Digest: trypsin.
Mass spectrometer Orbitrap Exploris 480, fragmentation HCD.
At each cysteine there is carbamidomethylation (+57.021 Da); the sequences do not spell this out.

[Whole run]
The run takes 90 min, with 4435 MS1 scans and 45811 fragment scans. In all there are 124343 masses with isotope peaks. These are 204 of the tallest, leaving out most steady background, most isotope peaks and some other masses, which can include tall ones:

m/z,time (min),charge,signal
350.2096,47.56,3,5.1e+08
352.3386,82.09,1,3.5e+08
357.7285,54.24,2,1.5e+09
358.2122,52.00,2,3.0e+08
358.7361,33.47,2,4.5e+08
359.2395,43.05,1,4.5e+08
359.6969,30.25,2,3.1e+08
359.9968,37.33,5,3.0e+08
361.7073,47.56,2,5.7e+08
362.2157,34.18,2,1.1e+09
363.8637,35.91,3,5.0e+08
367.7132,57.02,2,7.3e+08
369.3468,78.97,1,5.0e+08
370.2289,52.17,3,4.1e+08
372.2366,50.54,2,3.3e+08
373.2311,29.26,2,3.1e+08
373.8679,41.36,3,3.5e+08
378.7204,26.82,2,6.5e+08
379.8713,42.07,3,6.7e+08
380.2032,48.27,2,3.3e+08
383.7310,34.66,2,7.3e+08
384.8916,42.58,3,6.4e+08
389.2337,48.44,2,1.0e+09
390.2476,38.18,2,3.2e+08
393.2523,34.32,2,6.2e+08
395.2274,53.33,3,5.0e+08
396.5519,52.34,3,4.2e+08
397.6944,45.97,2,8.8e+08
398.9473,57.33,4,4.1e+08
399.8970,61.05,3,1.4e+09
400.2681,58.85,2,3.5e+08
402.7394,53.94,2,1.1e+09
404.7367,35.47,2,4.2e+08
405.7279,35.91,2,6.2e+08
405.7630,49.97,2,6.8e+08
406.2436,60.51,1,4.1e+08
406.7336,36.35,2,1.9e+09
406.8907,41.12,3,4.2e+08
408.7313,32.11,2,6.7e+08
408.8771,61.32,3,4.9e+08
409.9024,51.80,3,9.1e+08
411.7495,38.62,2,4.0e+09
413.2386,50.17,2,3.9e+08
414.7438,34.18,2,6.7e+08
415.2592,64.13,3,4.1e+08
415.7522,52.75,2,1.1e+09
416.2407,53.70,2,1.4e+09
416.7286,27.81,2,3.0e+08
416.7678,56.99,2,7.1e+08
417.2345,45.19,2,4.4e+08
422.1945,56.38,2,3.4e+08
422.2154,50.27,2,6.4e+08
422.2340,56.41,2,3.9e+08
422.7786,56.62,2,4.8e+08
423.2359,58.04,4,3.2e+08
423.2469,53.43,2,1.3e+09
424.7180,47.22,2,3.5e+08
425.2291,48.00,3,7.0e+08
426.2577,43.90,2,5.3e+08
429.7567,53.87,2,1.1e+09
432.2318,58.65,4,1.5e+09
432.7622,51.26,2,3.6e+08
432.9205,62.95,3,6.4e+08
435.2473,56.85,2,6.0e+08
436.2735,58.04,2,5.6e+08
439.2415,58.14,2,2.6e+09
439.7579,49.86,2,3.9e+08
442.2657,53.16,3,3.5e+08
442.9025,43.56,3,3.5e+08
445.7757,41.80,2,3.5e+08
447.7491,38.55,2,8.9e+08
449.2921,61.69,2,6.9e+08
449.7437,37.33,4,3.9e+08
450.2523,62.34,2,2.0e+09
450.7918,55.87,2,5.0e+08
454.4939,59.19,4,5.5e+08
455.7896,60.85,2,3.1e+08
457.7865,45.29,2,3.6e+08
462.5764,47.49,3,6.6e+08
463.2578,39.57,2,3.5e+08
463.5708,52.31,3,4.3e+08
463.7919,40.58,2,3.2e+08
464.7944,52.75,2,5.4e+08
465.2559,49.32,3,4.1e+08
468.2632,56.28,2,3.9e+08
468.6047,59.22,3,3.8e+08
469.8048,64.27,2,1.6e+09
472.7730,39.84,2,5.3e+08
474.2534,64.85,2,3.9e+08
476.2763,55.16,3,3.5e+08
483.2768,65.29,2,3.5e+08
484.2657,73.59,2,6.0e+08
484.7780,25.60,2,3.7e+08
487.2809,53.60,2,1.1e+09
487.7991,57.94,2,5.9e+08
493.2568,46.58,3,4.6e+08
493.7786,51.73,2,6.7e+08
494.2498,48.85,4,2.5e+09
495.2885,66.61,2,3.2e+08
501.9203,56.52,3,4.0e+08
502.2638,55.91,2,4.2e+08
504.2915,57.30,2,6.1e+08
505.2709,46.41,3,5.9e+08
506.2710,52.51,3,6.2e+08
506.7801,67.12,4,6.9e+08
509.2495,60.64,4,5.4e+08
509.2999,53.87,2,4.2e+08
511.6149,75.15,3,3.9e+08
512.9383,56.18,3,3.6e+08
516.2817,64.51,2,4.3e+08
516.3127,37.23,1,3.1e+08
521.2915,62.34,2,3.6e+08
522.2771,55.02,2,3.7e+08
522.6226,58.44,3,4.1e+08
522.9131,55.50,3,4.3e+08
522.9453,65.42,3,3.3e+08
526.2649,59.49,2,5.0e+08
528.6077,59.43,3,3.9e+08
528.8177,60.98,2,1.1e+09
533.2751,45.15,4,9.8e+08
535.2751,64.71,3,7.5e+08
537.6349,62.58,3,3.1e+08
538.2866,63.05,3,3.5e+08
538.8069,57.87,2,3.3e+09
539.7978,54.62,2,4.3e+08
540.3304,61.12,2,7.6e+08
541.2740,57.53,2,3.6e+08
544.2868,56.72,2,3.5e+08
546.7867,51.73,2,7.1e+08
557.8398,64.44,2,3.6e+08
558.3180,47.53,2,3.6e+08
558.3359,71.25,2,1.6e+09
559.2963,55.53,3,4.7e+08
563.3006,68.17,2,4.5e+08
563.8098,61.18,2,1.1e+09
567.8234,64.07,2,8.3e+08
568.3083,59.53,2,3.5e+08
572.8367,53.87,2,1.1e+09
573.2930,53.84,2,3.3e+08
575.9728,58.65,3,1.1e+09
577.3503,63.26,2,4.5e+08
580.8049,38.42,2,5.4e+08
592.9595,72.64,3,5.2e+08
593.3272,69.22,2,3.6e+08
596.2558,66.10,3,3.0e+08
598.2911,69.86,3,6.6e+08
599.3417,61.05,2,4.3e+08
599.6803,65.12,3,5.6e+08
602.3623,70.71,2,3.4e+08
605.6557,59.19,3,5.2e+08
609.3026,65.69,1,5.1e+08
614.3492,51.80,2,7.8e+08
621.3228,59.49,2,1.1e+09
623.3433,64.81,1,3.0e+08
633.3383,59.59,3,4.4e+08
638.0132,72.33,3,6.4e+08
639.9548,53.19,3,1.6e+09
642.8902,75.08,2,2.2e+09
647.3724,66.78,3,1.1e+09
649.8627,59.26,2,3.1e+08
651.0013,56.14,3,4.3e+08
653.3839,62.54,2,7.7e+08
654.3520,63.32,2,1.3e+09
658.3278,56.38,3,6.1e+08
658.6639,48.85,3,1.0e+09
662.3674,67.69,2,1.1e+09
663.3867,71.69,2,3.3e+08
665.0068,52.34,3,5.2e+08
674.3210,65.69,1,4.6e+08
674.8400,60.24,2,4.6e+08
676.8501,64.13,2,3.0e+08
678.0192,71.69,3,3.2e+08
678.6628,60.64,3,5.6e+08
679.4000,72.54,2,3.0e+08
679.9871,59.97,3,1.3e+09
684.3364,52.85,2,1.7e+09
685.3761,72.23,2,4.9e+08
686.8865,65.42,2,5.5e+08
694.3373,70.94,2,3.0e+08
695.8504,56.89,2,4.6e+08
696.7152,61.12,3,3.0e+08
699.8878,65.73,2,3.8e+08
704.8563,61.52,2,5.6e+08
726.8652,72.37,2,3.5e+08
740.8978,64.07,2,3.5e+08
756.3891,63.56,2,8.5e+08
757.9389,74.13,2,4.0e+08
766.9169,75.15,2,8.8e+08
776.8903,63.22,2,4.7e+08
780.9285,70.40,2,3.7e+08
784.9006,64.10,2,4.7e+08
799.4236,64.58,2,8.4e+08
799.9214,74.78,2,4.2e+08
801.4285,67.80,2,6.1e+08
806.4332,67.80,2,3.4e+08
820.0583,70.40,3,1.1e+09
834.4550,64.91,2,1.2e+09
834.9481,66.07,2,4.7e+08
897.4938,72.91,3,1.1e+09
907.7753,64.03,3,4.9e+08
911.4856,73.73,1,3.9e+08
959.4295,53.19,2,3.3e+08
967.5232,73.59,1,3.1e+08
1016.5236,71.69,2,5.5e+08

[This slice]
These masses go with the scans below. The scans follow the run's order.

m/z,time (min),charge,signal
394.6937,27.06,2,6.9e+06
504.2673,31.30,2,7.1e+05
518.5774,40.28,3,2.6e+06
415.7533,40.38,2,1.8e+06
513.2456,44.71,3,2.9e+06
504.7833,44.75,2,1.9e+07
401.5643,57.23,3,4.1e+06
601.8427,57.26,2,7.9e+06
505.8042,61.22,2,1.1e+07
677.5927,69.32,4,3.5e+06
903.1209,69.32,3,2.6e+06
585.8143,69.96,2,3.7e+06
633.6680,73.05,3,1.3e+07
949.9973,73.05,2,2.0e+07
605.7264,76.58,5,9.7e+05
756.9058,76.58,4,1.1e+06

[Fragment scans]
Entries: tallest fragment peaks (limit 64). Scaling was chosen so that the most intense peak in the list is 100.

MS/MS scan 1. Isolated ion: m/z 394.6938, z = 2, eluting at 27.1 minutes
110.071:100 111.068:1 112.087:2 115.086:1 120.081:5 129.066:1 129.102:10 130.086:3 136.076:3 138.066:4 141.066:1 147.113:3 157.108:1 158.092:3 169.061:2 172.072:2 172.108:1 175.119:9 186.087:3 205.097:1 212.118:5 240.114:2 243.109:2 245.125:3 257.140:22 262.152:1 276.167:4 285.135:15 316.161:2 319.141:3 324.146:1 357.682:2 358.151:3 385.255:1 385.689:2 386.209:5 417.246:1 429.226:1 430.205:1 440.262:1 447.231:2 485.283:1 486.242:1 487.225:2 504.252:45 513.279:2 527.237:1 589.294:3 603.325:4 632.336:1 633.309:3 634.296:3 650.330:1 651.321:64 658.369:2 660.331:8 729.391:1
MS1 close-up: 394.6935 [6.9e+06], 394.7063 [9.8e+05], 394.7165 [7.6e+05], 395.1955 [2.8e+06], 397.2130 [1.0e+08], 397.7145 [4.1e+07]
Proposed peptides:
* HFGNASR (99%)
Peaks accounted for:
110.071 Imm-H
112.087 Imm-R-17
120.081 Imm-F
157.108 y(1)-18
158.092 y(1)-17
172.072 GN internal
175.119 y(1)
186.087 NA internal
205.097 FG internal
243.109 GNA internal
245.125 y(2)-17
257.140 a(2)
262.152 y(2)
285.135 b(2)
316.161 y(3)-17
319.141 FGN internal
324.146 b(3)-18
385.689 parent-18^2+
429.226 y(4)-18
430.205 y(4)-17
447.231 y(4)
486.242 y(5)-18
487.225 y(5)-17
504.252 y(5)
527.237 b(5)
633.309 y(6)-18
634.296 y(6)-17
651.321 y(6)

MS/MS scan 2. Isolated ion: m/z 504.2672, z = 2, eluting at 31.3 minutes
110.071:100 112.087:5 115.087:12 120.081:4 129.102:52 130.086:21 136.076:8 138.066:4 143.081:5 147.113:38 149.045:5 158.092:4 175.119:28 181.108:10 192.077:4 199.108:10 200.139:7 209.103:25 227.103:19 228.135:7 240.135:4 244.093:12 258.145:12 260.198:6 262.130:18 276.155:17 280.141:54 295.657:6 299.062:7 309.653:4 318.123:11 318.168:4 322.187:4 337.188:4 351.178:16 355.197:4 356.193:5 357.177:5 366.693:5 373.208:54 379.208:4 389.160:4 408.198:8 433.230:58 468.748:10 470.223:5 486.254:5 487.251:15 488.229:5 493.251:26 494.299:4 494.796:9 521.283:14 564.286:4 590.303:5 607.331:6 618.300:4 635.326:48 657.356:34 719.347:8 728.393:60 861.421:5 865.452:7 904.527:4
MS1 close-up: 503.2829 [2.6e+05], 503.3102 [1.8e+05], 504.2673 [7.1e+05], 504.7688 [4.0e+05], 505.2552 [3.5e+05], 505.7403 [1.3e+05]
Proposed peptides:
* AAHAGLNPEK (99%)
Peaks accounted for:
110.071 Imm-H
115.087 a(2)
129.102 y(1)-18
130.086 y(1)-17
143.081 b(2)
147.113 y(1)
181.108 AH-28 internal
199.108 PE-28 internal
200.139 LN-28 internal
209.103 AH internal
227.103 PE internal
228.135 LN internal
258.145 y(2)-18
262.130 b(3)-18
276.155 y(2)
280.141 b(3)
309.653 b(7)-17^2+
318.168 b(7)^2+
351.178 b(4)
355.197 y(3)-18
356.193 AGLN internal
366.693 b(8)^2+
373.208 y(3)
379.208 HAGL internal
408.198 b(5)
433.230 y(8)^2+
468.748 y(9)^2+
470.223 y(4)-17
487.251 y(4)
521.283 b(6)
607.331 a(7)
618.300 b(7)-17
635.326 b(7)
657.356 y(6)
728.393 y(7)
861.421 b(9)
865.452 y(8)

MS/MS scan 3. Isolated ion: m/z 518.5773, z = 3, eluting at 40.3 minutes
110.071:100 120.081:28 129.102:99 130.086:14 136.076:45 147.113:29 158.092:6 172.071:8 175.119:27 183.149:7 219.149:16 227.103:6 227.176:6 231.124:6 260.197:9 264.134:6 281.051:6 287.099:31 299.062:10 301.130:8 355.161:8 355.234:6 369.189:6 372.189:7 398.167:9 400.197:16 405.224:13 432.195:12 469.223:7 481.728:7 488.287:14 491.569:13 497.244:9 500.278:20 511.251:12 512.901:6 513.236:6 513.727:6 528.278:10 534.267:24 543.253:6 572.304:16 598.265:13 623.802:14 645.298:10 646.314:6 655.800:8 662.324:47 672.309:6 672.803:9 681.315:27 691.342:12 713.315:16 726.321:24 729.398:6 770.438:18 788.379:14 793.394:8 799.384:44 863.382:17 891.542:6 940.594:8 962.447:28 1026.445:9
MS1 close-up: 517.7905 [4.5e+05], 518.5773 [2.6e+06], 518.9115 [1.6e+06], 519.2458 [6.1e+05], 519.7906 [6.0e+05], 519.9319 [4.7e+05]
Proposed peptides:
* KDGNIYHQEFM(ox)R (99%)
Peaks accounted for:
110.071 Imm-H
120.081 Imm-F
136.076 Imm-Y
158.092 y(1)-17
175.119 y(1)
227.103 b(2)-17
287.099 DGN internal
398.167 b(4)-17
400.197 y(6)-64^2+
405.224 y(3)-64
432.195 y(6)^2+
469.223 y(3)
481.728 y(7)-64^2+
497.244 parent-64^3+
500.278 a(5)
511.251 b(5)-17
512.901 parent-17^3+
513.236 parent-17^3+ iso1
513.727 y(7)^2+
528.278 b(5)
534.267 y(4)-64
543.253 b(9)^2+
598.265 y(4)
623.802 y(10)-64^2+
655.800 y(10)^2+
662.324 y(5)-64
681.315 y(11)-64^2+
691.342 b(6)
713.315 y(11)^2+
726.321 y(5)
799.384 y(6)-64
863.382 y(6)
962.447 y(7)-64
1026.445 y(7)

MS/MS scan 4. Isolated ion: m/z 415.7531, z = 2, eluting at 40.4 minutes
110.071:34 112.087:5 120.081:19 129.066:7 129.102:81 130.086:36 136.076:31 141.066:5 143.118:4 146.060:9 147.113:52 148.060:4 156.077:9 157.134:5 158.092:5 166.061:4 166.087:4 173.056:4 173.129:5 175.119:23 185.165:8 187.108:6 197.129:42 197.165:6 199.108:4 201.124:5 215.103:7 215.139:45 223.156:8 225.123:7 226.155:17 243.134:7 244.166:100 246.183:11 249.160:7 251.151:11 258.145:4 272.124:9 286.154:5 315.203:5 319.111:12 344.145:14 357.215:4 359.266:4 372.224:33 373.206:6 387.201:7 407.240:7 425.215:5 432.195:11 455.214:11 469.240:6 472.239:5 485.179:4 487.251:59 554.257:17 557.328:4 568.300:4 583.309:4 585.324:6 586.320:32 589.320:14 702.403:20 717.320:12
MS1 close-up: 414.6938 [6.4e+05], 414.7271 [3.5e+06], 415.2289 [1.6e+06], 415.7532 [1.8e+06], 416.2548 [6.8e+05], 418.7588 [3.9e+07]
Proposed peptides:
* KIDDIVK (65%)
* KLDDIVK (30%)
The sequence fits with Ile and with Leu.
Peaks accounted for, taking the likeliest candidate:
129.102 y(1)-18
130.086 y(1)-17
147.113 y(1)
246.183 y(2)
357.215 b(3)
359.266 y(3)
407.240 parent-17^2+
455.214 b(4)-17
472.239 b(4)
557.328 a(5)
568.300 b(5)-17
585.324 b(5)
589.320 y(5)
702.403 y(6)

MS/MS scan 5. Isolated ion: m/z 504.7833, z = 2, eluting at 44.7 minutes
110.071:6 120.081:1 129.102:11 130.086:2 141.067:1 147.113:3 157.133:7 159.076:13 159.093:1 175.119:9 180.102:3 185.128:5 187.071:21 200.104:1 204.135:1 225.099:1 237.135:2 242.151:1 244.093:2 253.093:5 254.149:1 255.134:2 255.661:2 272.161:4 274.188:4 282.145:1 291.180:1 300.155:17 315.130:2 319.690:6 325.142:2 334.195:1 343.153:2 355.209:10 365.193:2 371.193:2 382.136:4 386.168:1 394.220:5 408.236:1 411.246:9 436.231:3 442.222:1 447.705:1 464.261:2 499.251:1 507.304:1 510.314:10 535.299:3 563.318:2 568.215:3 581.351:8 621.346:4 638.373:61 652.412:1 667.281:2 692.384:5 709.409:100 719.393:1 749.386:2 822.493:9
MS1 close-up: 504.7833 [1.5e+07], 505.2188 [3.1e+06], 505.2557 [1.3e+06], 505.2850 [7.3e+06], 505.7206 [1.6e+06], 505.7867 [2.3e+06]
Proposed peptides:
* DAIAGAVHVR (99%)
Peaks accounted for:
110.071 Imm-H
157.133 AI-28 internal
159.076 a(2)
175.119 y(1)
185.128 AI internal
187.071 b(2)
200.104 AGA internal
237.135 VH internal
242.151 IAG internal
272.161 a(3)
274.188 y(2)
282.145 b(3)-18
291.180 y(5)^2+
300.155 b(3)
319.690 y(6)^2+
355.209 y(7)^2+
365.193 GAVH internal
371.193 b(4)
394.220 y(3)-17
411.246 y(3)
499.251 b(6)
510.314 y(4)
581.351 y(5)
621.346 y(6)-17
638.373 y(6)
692.384 y(7)-17
709.409 y(7)
822.493 y(8)

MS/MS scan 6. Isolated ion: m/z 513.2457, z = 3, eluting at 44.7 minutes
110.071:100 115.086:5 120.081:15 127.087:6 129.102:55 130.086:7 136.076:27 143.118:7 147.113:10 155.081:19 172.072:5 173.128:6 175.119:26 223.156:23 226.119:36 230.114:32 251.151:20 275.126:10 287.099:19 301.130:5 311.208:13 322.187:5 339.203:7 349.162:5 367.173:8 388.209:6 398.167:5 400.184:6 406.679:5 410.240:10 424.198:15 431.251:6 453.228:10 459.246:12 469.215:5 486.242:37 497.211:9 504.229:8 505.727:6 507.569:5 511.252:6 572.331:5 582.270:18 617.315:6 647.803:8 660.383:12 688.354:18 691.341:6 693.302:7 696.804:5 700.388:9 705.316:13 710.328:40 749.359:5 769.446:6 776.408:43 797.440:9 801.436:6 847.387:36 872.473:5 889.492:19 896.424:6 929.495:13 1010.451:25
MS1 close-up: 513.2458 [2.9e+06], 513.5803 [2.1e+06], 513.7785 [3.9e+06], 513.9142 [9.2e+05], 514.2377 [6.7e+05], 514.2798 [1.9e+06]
Compared with scan 3, this peptide measures about 15.99 Da lighter. Recurring here: that scan's b(6) and y(1). Moved by the same mass, divided by the ion's charge: that scan's y(3) to 453.228, y(4) to 582.270, y(5) to 710.328, y(6) to 847.387, y(6)^2+ to 424.198.
Proposed peptides:
* KDGNIYHQEFMR (99%)
Peaks accounted for:
110.071 Imm-H
120.081 Imm-F
136.076 Imm-Y
172.072 GN internal
175.119 y(1)
226.119 b(2)-18
287.099 DGN internal
301.130 YH internal
398.167 b(4)-17
400.184 DGNI internal
424.198 y(6)^2+
453.228 y(3)
497.211 y(7)-17^2+
505.727 y(7)^2+
507.569 parent-17^3+
511.252 b(5)-17
582.270 y(4)
647.803 y(10)^2+
691.341 b(6)
693.302 y(5)-17
696.804 y(11)-17^2+
705.316 y(11)^2+
710.328 y(5)
847.387 y(6)
1010.451 y(7)

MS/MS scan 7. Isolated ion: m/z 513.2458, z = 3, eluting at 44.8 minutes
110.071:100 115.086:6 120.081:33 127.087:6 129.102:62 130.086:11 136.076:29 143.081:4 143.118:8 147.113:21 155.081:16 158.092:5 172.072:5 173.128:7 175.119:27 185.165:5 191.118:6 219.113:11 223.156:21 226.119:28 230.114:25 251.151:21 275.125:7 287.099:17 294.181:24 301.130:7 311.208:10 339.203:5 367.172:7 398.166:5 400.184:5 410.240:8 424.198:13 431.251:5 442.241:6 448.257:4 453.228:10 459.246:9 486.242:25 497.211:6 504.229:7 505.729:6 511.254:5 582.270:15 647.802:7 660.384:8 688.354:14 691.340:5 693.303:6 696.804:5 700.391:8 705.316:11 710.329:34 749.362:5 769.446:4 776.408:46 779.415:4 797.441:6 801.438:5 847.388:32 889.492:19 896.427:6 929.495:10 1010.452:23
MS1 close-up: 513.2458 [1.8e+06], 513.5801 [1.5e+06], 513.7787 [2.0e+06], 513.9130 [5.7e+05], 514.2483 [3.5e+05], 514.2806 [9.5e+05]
The same precursor as scan 6 and at about the same time. Shared peaks include that scan's y(4), y(5), y(6), y(6)^2+, y(7), y(7)^2+, y(10)^2+ and y(11)^2+.
Proposed peptides:
* KDGNIYHQEFMR (99%)
Peaks accounted for:
110.071 Imm-H
120.081 Imm-F
136.076 Imm-Y
158.092 y(1)-17
172.072 GN internal
175.119 y(1)
226.119 b(2)-18
287.099 DGN internal
301.130 YH internal
398.166 b(4)-17
400.184 DGNI internal
424.198 y(6)^2+
453.228 y(3)
497.211 y(7)-17^2+
505.729 y(7)^2+
511.254 b(5)-17
582.270 y(4)
647.802 y(10)^2+
691.340 b(6)
693.303 y(5)-17
696.804 y(11)-17^2+
705.316 y(11)^2+
710.329 y(5)
847.388 y(6)
1010.452 y(7)

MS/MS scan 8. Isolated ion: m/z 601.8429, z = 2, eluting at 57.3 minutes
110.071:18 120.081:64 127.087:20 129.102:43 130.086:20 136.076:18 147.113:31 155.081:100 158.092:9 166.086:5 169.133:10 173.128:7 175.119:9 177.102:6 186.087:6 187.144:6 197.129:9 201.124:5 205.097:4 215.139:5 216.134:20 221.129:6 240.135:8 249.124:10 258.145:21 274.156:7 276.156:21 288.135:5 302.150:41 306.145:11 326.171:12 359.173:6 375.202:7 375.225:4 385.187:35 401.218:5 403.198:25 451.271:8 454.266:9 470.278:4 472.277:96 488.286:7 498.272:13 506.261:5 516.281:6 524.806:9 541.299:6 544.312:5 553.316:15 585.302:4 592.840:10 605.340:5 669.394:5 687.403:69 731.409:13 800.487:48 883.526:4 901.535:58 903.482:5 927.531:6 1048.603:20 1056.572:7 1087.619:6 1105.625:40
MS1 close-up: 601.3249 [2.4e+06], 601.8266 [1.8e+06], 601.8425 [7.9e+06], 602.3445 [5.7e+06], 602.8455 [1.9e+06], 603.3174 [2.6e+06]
Proposed peptides:
* PGFTISKPVEK (99%)
Peaks accounted for:
120.081 Imm-F
127.087 a(2)
129.102 y(1)-18
130.086 y(1)-17
147.113 y(1)
155.081 b(2)
169.133 PV-28 internal
173.128 IS-28 internal
177.102 GF-28 internal
187.144 TI-28 internal
197.129 PV internal
201.124 IS internal
205.097 GF internal
215.139 TI internal
216.134 SK internal
221.129 FT-28 internal
249.124 FT internal
258.145 y(2)-18
274.156 a(3)
276.156 y(2)
288.135 GFT-18 internal
302.150 b(3)
306.145 GFT internal
326.171 PVE internal
375.202 a(4)
375.225 y(3)
385.187 b(4)-18
403.198 b(4)
451.271 y(8)^2+
454.266 y(4)-18
472.277 y(4)
488.286 a(5)
498.272 b(5)-18
516.281 b(5)
524.806 y(9)^2+
544.312 y(10)-18^2+
553.316 y(10)^2+
585.302 b(6)-18
592.840 parent-18^2+
669.394 y(6)-18
687.403 y(6)
731.409 b(7)
800.487 y(7)
883.526 y(8)-18
901.535 y(8)
927.531 b(9)
1048.603 y(9)
1056.572 b(10)
1087.619 y(10)-18
1105.625 y(10)

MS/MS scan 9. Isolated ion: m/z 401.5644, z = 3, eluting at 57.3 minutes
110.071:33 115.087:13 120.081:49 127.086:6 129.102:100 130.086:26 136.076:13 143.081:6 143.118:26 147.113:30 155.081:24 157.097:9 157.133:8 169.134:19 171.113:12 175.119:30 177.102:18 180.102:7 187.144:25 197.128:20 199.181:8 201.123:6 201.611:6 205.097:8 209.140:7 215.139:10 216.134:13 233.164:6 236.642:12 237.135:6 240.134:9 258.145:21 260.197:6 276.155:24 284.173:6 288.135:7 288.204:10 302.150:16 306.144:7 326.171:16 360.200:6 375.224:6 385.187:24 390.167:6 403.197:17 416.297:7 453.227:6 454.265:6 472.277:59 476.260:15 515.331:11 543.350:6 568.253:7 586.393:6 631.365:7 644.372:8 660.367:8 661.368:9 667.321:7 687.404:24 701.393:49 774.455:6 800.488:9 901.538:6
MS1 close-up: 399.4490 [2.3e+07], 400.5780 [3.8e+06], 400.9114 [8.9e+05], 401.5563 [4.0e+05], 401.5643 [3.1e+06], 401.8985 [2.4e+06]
Same neutral mass as scan 8, at another charge and at about the same time. Shared peaks include scan 8's b(4), y(1), y(2), y(3), y(4), y(6), y(7) and y(8).
Proposed peptides:
* PGFTISKPVEK (99%)
Peaks accounted for:
120.081 Imm-F
127.086 a(2)
129.102 y(1)-18
130.086 y(1)-17
147.113 y(1)
155.081 b(2)
236.642 y(4)^2+
258.145 y(2)-18
276.155 y(2)
288.135 GFT-18 internal
302.150 b(3)
306.144 GFT internal
326.171 PVE internal
375.224 y(3)
385.187 b(4)-18
403.197 b(4)
454.265 y(4)-18
472.277 y(4)
687.404 y(6)
800.488 y(7)
901.538 y(8)

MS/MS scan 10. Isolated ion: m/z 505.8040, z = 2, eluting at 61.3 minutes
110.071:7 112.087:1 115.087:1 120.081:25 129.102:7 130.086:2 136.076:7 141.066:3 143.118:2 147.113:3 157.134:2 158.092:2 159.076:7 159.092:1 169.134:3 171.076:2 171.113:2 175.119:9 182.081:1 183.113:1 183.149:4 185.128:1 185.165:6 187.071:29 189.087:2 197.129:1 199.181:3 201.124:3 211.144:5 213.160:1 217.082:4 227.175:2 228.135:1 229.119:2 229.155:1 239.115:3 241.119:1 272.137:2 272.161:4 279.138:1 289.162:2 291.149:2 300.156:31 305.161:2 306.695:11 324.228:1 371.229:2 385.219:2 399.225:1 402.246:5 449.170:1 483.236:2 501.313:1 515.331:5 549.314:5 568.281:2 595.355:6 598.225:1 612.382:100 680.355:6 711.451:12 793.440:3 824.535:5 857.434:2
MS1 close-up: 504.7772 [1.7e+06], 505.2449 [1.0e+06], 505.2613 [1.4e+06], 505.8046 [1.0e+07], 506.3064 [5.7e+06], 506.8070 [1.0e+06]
Proposed peptides:
* GELVPLLNR (99%)
Peaks accounted for:
112.087 Imm-R-17
158.092 y(1)-17
159.076 a(2)
169.134 VP-28 internal
175.119 y(1)
183.149 PL-28 internal
185.165 LV-28 internal
187.071 b(2)
197.129 VP internal
199.181 LL-28 internal
211.144 PL internal
213.160 LV internal
227.175 LL internal
228.135 LN internal
272.137 y(2)-17
272.161 a(3)
289.162 y(2)
300.156 b(3)
306.695 y(5)^2+
324.228 PLL internal
371.229 a(4)
385.219 y(3)-17
399.225 b(4)
402.246 y(3)
515.331 y(4)
595.355 y(5)-17
612.382 y(5)
711.451 y(6)
824.535 y(7)

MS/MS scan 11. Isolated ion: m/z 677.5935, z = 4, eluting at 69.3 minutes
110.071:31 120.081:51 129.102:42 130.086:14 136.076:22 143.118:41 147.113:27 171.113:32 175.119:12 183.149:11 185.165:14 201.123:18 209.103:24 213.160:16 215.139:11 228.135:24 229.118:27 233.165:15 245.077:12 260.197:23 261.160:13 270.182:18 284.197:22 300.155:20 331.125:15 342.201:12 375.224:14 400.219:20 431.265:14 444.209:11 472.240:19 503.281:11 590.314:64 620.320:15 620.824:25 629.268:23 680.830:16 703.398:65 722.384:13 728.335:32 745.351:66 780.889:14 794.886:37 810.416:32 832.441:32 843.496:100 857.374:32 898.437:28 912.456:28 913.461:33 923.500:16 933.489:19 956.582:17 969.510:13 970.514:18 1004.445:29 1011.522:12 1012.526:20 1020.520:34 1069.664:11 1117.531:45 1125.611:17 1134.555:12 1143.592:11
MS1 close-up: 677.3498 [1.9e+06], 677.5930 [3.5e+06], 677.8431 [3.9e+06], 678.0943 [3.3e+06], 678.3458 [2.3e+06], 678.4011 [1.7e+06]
Proposed peptides:
* HAESFGVEFLKDEVVSTELSQDLK (99%)
Peaks accounted for:
110.071 Imm-H
120.081 Imm-F
129.102 y(1)-18
130.086 y(1)-17
147.113 y(1)
201.123 LS internal
209.103 b(2)
229.118 VE internal
233.165 FL-28 internal
245.077 DE internal
260.197 y(2)
261.160 FL internal
331.125 SQD internal
375.224 y(3)
444.209 LSQD internal
472.240 KDEV internal
503.281 y(4)
590.314 y(5)
629.268 b(6)
680.830 b(12)^2+
703.398 y(6)
728.335 b(7)
745.351 b(13)^2+
794.886 b(14)^2+
832.441 y(7)
857.374 b(8)
933.489 y(8)
1004.445 b(9)
1020.520 y(9)
1117.531 b(10)

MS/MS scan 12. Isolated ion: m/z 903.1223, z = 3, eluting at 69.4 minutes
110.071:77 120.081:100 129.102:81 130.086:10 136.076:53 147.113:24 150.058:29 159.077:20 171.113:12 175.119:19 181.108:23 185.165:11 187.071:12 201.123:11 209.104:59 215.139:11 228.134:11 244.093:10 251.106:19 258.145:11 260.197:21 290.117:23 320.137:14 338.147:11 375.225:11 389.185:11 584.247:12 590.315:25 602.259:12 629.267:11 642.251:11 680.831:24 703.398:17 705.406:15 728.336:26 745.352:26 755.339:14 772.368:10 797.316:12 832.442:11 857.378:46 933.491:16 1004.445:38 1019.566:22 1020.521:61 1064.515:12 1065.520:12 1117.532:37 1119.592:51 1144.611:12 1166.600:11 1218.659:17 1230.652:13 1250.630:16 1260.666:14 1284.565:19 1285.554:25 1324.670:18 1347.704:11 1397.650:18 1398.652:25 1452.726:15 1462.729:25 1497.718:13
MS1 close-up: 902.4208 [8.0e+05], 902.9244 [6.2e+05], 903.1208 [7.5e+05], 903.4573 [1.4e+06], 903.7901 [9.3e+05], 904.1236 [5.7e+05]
Same neutral mass as scan 11, at another charge and at about the same time. The peaks in common include scan 11's y(1), y(2), y(3), y(5), y(6), y(7), y(8) and y(9).
Proposed peptides:
* HAESFGVEFLKDEVVSTELSQDLK (99%)
Peaks accounted for:
110.071 Imm-H
120.081 Imm-F
129.102 y(1)-18
130.086 y(1)-17
147.113 y(1)
181.108 a(2)
201.123 LS internal
209.104 b(2)
244.093 QD internal
260.197 y(2)
320.137 b(3)-18
338.147 b(3)
375.225 y(3)
590.315 y(5)
629.267 b(6)
680.831 b(12)^2+
703.398 y(6)
728.336 b(7)
745.352 b(13)^2+
832.442 y(7)
857.378 b(8)
933.491 y(8)
1004.445 b(9)
1020.521 y(9)
1117.532 b(10)
1119.592 y(10)
1218.659 y(11)
1347.704 y(12)
1462.729 y(13)

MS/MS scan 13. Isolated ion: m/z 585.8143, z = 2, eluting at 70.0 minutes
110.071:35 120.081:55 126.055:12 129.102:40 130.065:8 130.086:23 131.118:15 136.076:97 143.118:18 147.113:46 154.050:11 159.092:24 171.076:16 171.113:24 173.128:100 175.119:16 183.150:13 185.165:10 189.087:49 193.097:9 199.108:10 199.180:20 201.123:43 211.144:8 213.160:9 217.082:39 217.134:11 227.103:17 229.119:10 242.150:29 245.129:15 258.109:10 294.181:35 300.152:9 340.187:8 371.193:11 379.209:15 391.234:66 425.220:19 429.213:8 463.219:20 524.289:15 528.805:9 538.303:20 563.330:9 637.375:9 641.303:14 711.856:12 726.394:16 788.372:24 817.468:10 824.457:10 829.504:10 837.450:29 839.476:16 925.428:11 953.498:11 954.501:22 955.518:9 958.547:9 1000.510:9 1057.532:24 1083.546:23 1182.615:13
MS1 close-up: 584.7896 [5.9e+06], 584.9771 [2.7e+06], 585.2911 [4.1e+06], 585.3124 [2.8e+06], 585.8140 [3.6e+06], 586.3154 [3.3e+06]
Proposed peptides:
* LGYGELFPFK (99%)
Peaks accounted for:
120.081 Imm-F
129.102 y(1)-18
130.086 y(1)-17
136.076 Imm-Y
143.118 a(2)
147.113 y(1)
171.113 b(2)
294.181 y(2)
391.234 y(3)
463.219 YGEL internal
538.303 y(4)
837.450 y(7)
1000.510 y(8)
1057.532 y(9)

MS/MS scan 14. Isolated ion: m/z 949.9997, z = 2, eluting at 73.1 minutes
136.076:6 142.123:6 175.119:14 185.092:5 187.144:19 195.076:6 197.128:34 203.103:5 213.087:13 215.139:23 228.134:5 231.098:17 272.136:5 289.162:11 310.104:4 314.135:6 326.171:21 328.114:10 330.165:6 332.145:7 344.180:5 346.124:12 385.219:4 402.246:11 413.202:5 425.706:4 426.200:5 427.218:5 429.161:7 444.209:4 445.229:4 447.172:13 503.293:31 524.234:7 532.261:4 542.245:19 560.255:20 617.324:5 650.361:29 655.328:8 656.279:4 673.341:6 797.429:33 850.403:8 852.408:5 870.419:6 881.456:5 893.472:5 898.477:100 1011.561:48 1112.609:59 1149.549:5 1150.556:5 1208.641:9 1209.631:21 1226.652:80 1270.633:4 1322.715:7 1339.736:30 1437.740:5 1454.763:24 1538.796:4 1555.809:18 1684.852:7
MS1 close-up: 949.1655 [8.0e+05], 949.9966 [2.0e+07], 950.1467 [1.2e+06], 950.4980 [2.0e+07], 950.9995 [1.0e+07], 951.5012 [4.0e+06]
Proposed peptides:
* LTETDLNTITFFTLNR (99%)
Peaks accounted for:
175.119 y(1)
187.144 a(2)
197.128 b(2)-18
203.103 TE-28 internal
213.087 TE-18 internal
215.139 b(2)
228.134 LN internal
231.098 TE internal
272.136 y(2)-17
289.162 y(2)
314.135 TET-18 internal
326.171 b(3)-18
328.114 ETD-18 internal
330.165 TDL internal
332.145 TET internal
344.180 b(3)
346.124 ETD internal
385.219 y(3)-17
402.246 y(3)
427.218 b(4)-18
444.209 TDLN internal
445.229 b(4)
447.172 TETD internal
503.293 y(4)
532.261 a(5)
542.245 b(5)-18
560.255 b(5)
650.361 y(5)
655.328 b(6)-18
673.341 b(6)
797.429 y(6)
870.419 b(8)-18
881.456 y(7)-17
898.477 y(7)
1011.561 y(8)
1112.609 y(9)
1208.641 y(10)-18
1209.631 y(10)-17
1226.652 y(10)
1322.715 y(11)-17
1339.736 y(11)
1437.740 y(12)-17
1454.763 y(12)
1538.796 y(13)-17
1555.809 y(13)
1684.852 y(14)

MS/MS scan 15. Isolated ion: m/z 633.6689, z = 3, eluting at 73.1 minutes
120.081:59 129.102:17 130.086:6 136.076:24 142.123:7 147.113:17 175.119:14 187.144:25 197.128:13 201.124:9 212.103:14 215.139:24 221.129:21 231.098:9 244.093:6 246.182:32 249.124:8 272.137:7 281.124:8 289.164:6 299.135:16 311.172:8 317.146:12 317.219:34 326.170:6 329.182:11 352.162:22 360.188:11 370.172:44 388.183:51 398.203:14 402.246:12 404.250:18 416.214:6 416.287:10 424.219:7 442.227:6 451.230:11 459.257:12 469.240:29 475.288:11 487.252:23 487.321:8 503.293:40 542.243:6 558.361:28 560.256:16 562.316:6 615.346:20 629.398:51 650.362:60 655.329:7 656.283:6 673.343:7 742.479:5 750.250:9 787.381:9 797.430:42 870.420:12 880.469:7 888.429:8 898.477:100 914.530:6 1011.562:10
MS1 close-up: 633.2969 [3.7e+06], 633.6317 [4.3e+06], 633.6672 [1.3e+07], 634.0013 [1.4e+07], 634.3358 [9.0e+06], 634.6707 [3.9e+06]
The same neutral mass as scan 14, at another charge and at about the same time. Shared peaks include that scan's y(1), y(2), y(3), y(4), y(5), y(6), y(7) and y(8).
Proposed peptides:
* LTETDLNTITFFTLNR (99%)
Peaks accounted for:
120.081 Imm-F
175.119 y(1)
187.144 a(2)
197.128 b(2)-18
215.139 b(2)
221.129 TF-28 internal
231.098 TE internal
249.124 TF internal
272.137 y(2)-17
289.164 y(2)
311.172 LNT-18 internal
326.170 b(3)-18
329.182 LNT internal
402.246 y(3)
503.293 y(4)
542.243 b(5)-18
560.256 b(5)
650.362 y(5)
655.329 b(6)-18
673.343 b(6)
787.381 b(7)
797.430 y(6)
870.420 b(8)-18
880.469 y(7)-18
888.429 b(8)
898.477 y(7)
1011.562 y(8)

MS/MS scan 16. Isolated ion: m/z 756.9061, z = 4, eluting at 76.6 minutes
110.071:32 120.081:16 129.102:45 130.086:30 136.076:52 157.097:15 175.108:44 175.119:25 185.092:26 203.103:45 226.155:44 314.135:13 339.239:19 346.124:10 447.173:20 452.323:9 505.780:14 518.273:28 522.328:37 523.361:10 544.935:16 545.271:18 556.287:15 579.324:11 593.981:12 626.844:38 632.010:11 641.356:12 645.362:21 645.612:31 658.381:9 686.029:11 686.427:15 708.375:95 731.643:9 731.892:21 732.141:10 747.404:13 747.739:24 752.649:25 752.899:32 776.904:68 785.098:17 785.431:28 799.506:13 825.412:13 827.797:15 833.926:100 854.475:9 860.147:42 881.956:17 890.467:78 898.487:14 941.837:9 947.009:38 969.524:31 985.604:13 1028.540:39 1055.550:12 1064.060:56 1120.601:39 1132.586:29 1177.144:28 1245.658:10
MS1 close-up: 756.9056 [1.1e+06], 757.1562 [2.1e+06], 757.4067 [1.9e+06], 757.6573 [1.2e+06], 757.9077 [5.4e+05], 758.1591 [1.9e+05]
Proposed peptides:
* TTEDPKLLAYLLNHYLEQFRGTVFR (99%)
Peaks accounted for:
110.071 Imm-H
120.081 Imm-F
136.076 Imm-Y
175.108 a(2)
175.119 y(1)
185.092 b(2)-18
203.103 b(2)
226.155 PK internal
314.135 b(3)-18
339.239 PKL internal
346.124 TED internal
447.173 b(4)
452.323 PKLL internal
505.780 y(8)^2+
518.273 y(12)^3+
523.361 PKLLA internal
556.287 y(13)^3+
579.324 y(5)
593.981 y(14)^3+
626.844 y(10)^2+
686.029 y(16)^3+
686.427 PKLLAY internal
708.375 y(11)^2+
731.643 y(24)^4+
731.892 y(24)^4+ iso1
732.141 y(24)^4+ iso2
747.404 y(18)^3+
747.739 y(18)^3+ iso1
752.649 parent-17^4+
752.899 parent-17^4+ iso1
776.904 y(12)^2+
785.098 y(19)^3+
785.431 y(19)^3+ iso1
825.412 y(13)-17^2+
827.797 y(20)^3+
833.926 y(13)^2+
860.147 y(21)^3+
881.956 y(14)-17^2+
890.467 y(14)^2+
898.487 b(8)
947.009 y(15)^2+
969.524 b(9)
1028.540 y(16)^2+
1055.550 y(17)-17^2+
1064.060 y(17)^2+
1120.601 y(18)^2+
1132.586 b(10)
1177.144 y(19)^2+

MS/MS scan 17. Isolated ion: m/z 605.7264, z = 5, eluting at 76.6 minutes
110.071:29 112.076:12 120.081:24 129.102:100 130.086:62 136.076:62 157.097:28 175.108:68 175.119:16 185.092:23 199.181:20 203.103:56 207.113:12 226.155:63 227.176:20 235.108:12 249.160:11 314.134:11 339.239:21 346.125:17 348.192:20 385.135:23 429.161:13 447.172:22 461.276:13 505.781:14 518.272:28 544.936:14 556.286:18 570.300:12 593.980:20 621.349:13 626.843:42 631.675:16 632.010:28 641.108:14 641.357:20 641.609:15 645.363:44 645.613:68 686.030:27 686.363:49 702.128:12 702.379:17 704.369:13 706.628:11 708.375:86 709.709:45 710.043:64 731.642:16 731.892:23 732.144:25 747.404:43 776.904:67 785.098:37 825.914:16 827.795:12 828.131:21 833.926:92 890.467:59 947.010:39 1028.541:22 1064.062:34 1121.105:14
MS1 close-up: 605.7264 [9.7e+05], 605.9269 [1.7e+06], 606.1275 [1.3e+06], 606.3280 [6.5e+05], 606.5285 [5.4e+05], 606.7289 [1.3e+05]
The same neutral mass as scan 16, at another charge and at about the same time. Shared peaks include that scan's y(14)^3+, y(15)^2+, y(16)^2+, y(16)^3+, y(17)^2+, y(18)^3+, y(19)^3+ and y(20)^3+.
Proposed peptides:
* TTEDPKLLAYLLNHYLEQFRGTVFR (99%)
Peaks accounted for:
110.071 Imm-H
120.081 Imm-F
136.076 Imm-Y
175.108 a(2)
175.119 y(1)
185.092 b(2)-18
199.181 LL-28 internal
203.103 b(2)
207.113 AY-28 internal
226.155 PK internal
227.176 LL internal
235.108 AY internal
314.134 b(3)-18
339.239 PKL internal
346.125 TED internal
348.192 LAY internal
429.161 b(4)-18
447.172 b(4)
461.276 LLAY internal
505.781 y(8)^2+
518.272 y(12)^3+
556.286 y(13)^3+
570.300 y(9)^2+
593.980 y(14)^3+
626.843 y(10)^2+
631.675 y(15)^3+
632.010 y(15)^3+ iso1
686.030 y(16)^3+
686.363 y(16)^3+ iso1
708.375 y(11)^2+
709.709 y(17)^3+
710.043 y(17)^3+ iso1
747.404 y(18)^3+
776.904 y(12)^2+
785.098 y(19)^3+
827.795 y(20)^3+
828.131 y(20)^3+ iso1
833.926 y(13)^2+
890.467 y(14)^2+
947.010 y(15)^2+
1028.541 y(16)^2+
1064.062 y(17)^2+

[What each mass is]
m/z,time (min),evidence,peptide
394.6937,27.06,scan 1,HFGNASR
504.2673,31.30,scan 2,AAHAGLNPEK
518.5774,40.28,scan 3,KDGNIYHQEFM(ox)R
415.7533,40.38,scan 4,KIDDIVK (I or L uncertain)
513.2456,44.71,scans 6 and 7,KDGNIYHQEFMR
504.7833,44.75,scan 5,DAIAGAVHVR
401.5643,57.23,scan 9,PGFTISKPVEK
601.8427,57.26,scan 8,PGFTISKPVEK
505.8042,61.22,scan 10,GELVPLLNR
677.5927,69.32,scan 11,HAESFGVEFLKDEVVSTELSQDLK
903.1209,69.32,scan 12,HAESFGVEFLKDEVVSTELSQDLK
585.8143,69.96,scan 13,LGYGELFPFK
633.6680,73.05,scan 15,LTETDLNTITFFTLNR
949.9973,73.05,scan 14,LTETDLNTITFFTLNR
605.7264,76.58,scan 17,TTEDPKLLAYLLNHYLEQFRGTVFR
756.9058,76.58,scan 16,TTEDPKLLAYLLNHYLEQFRGTVFR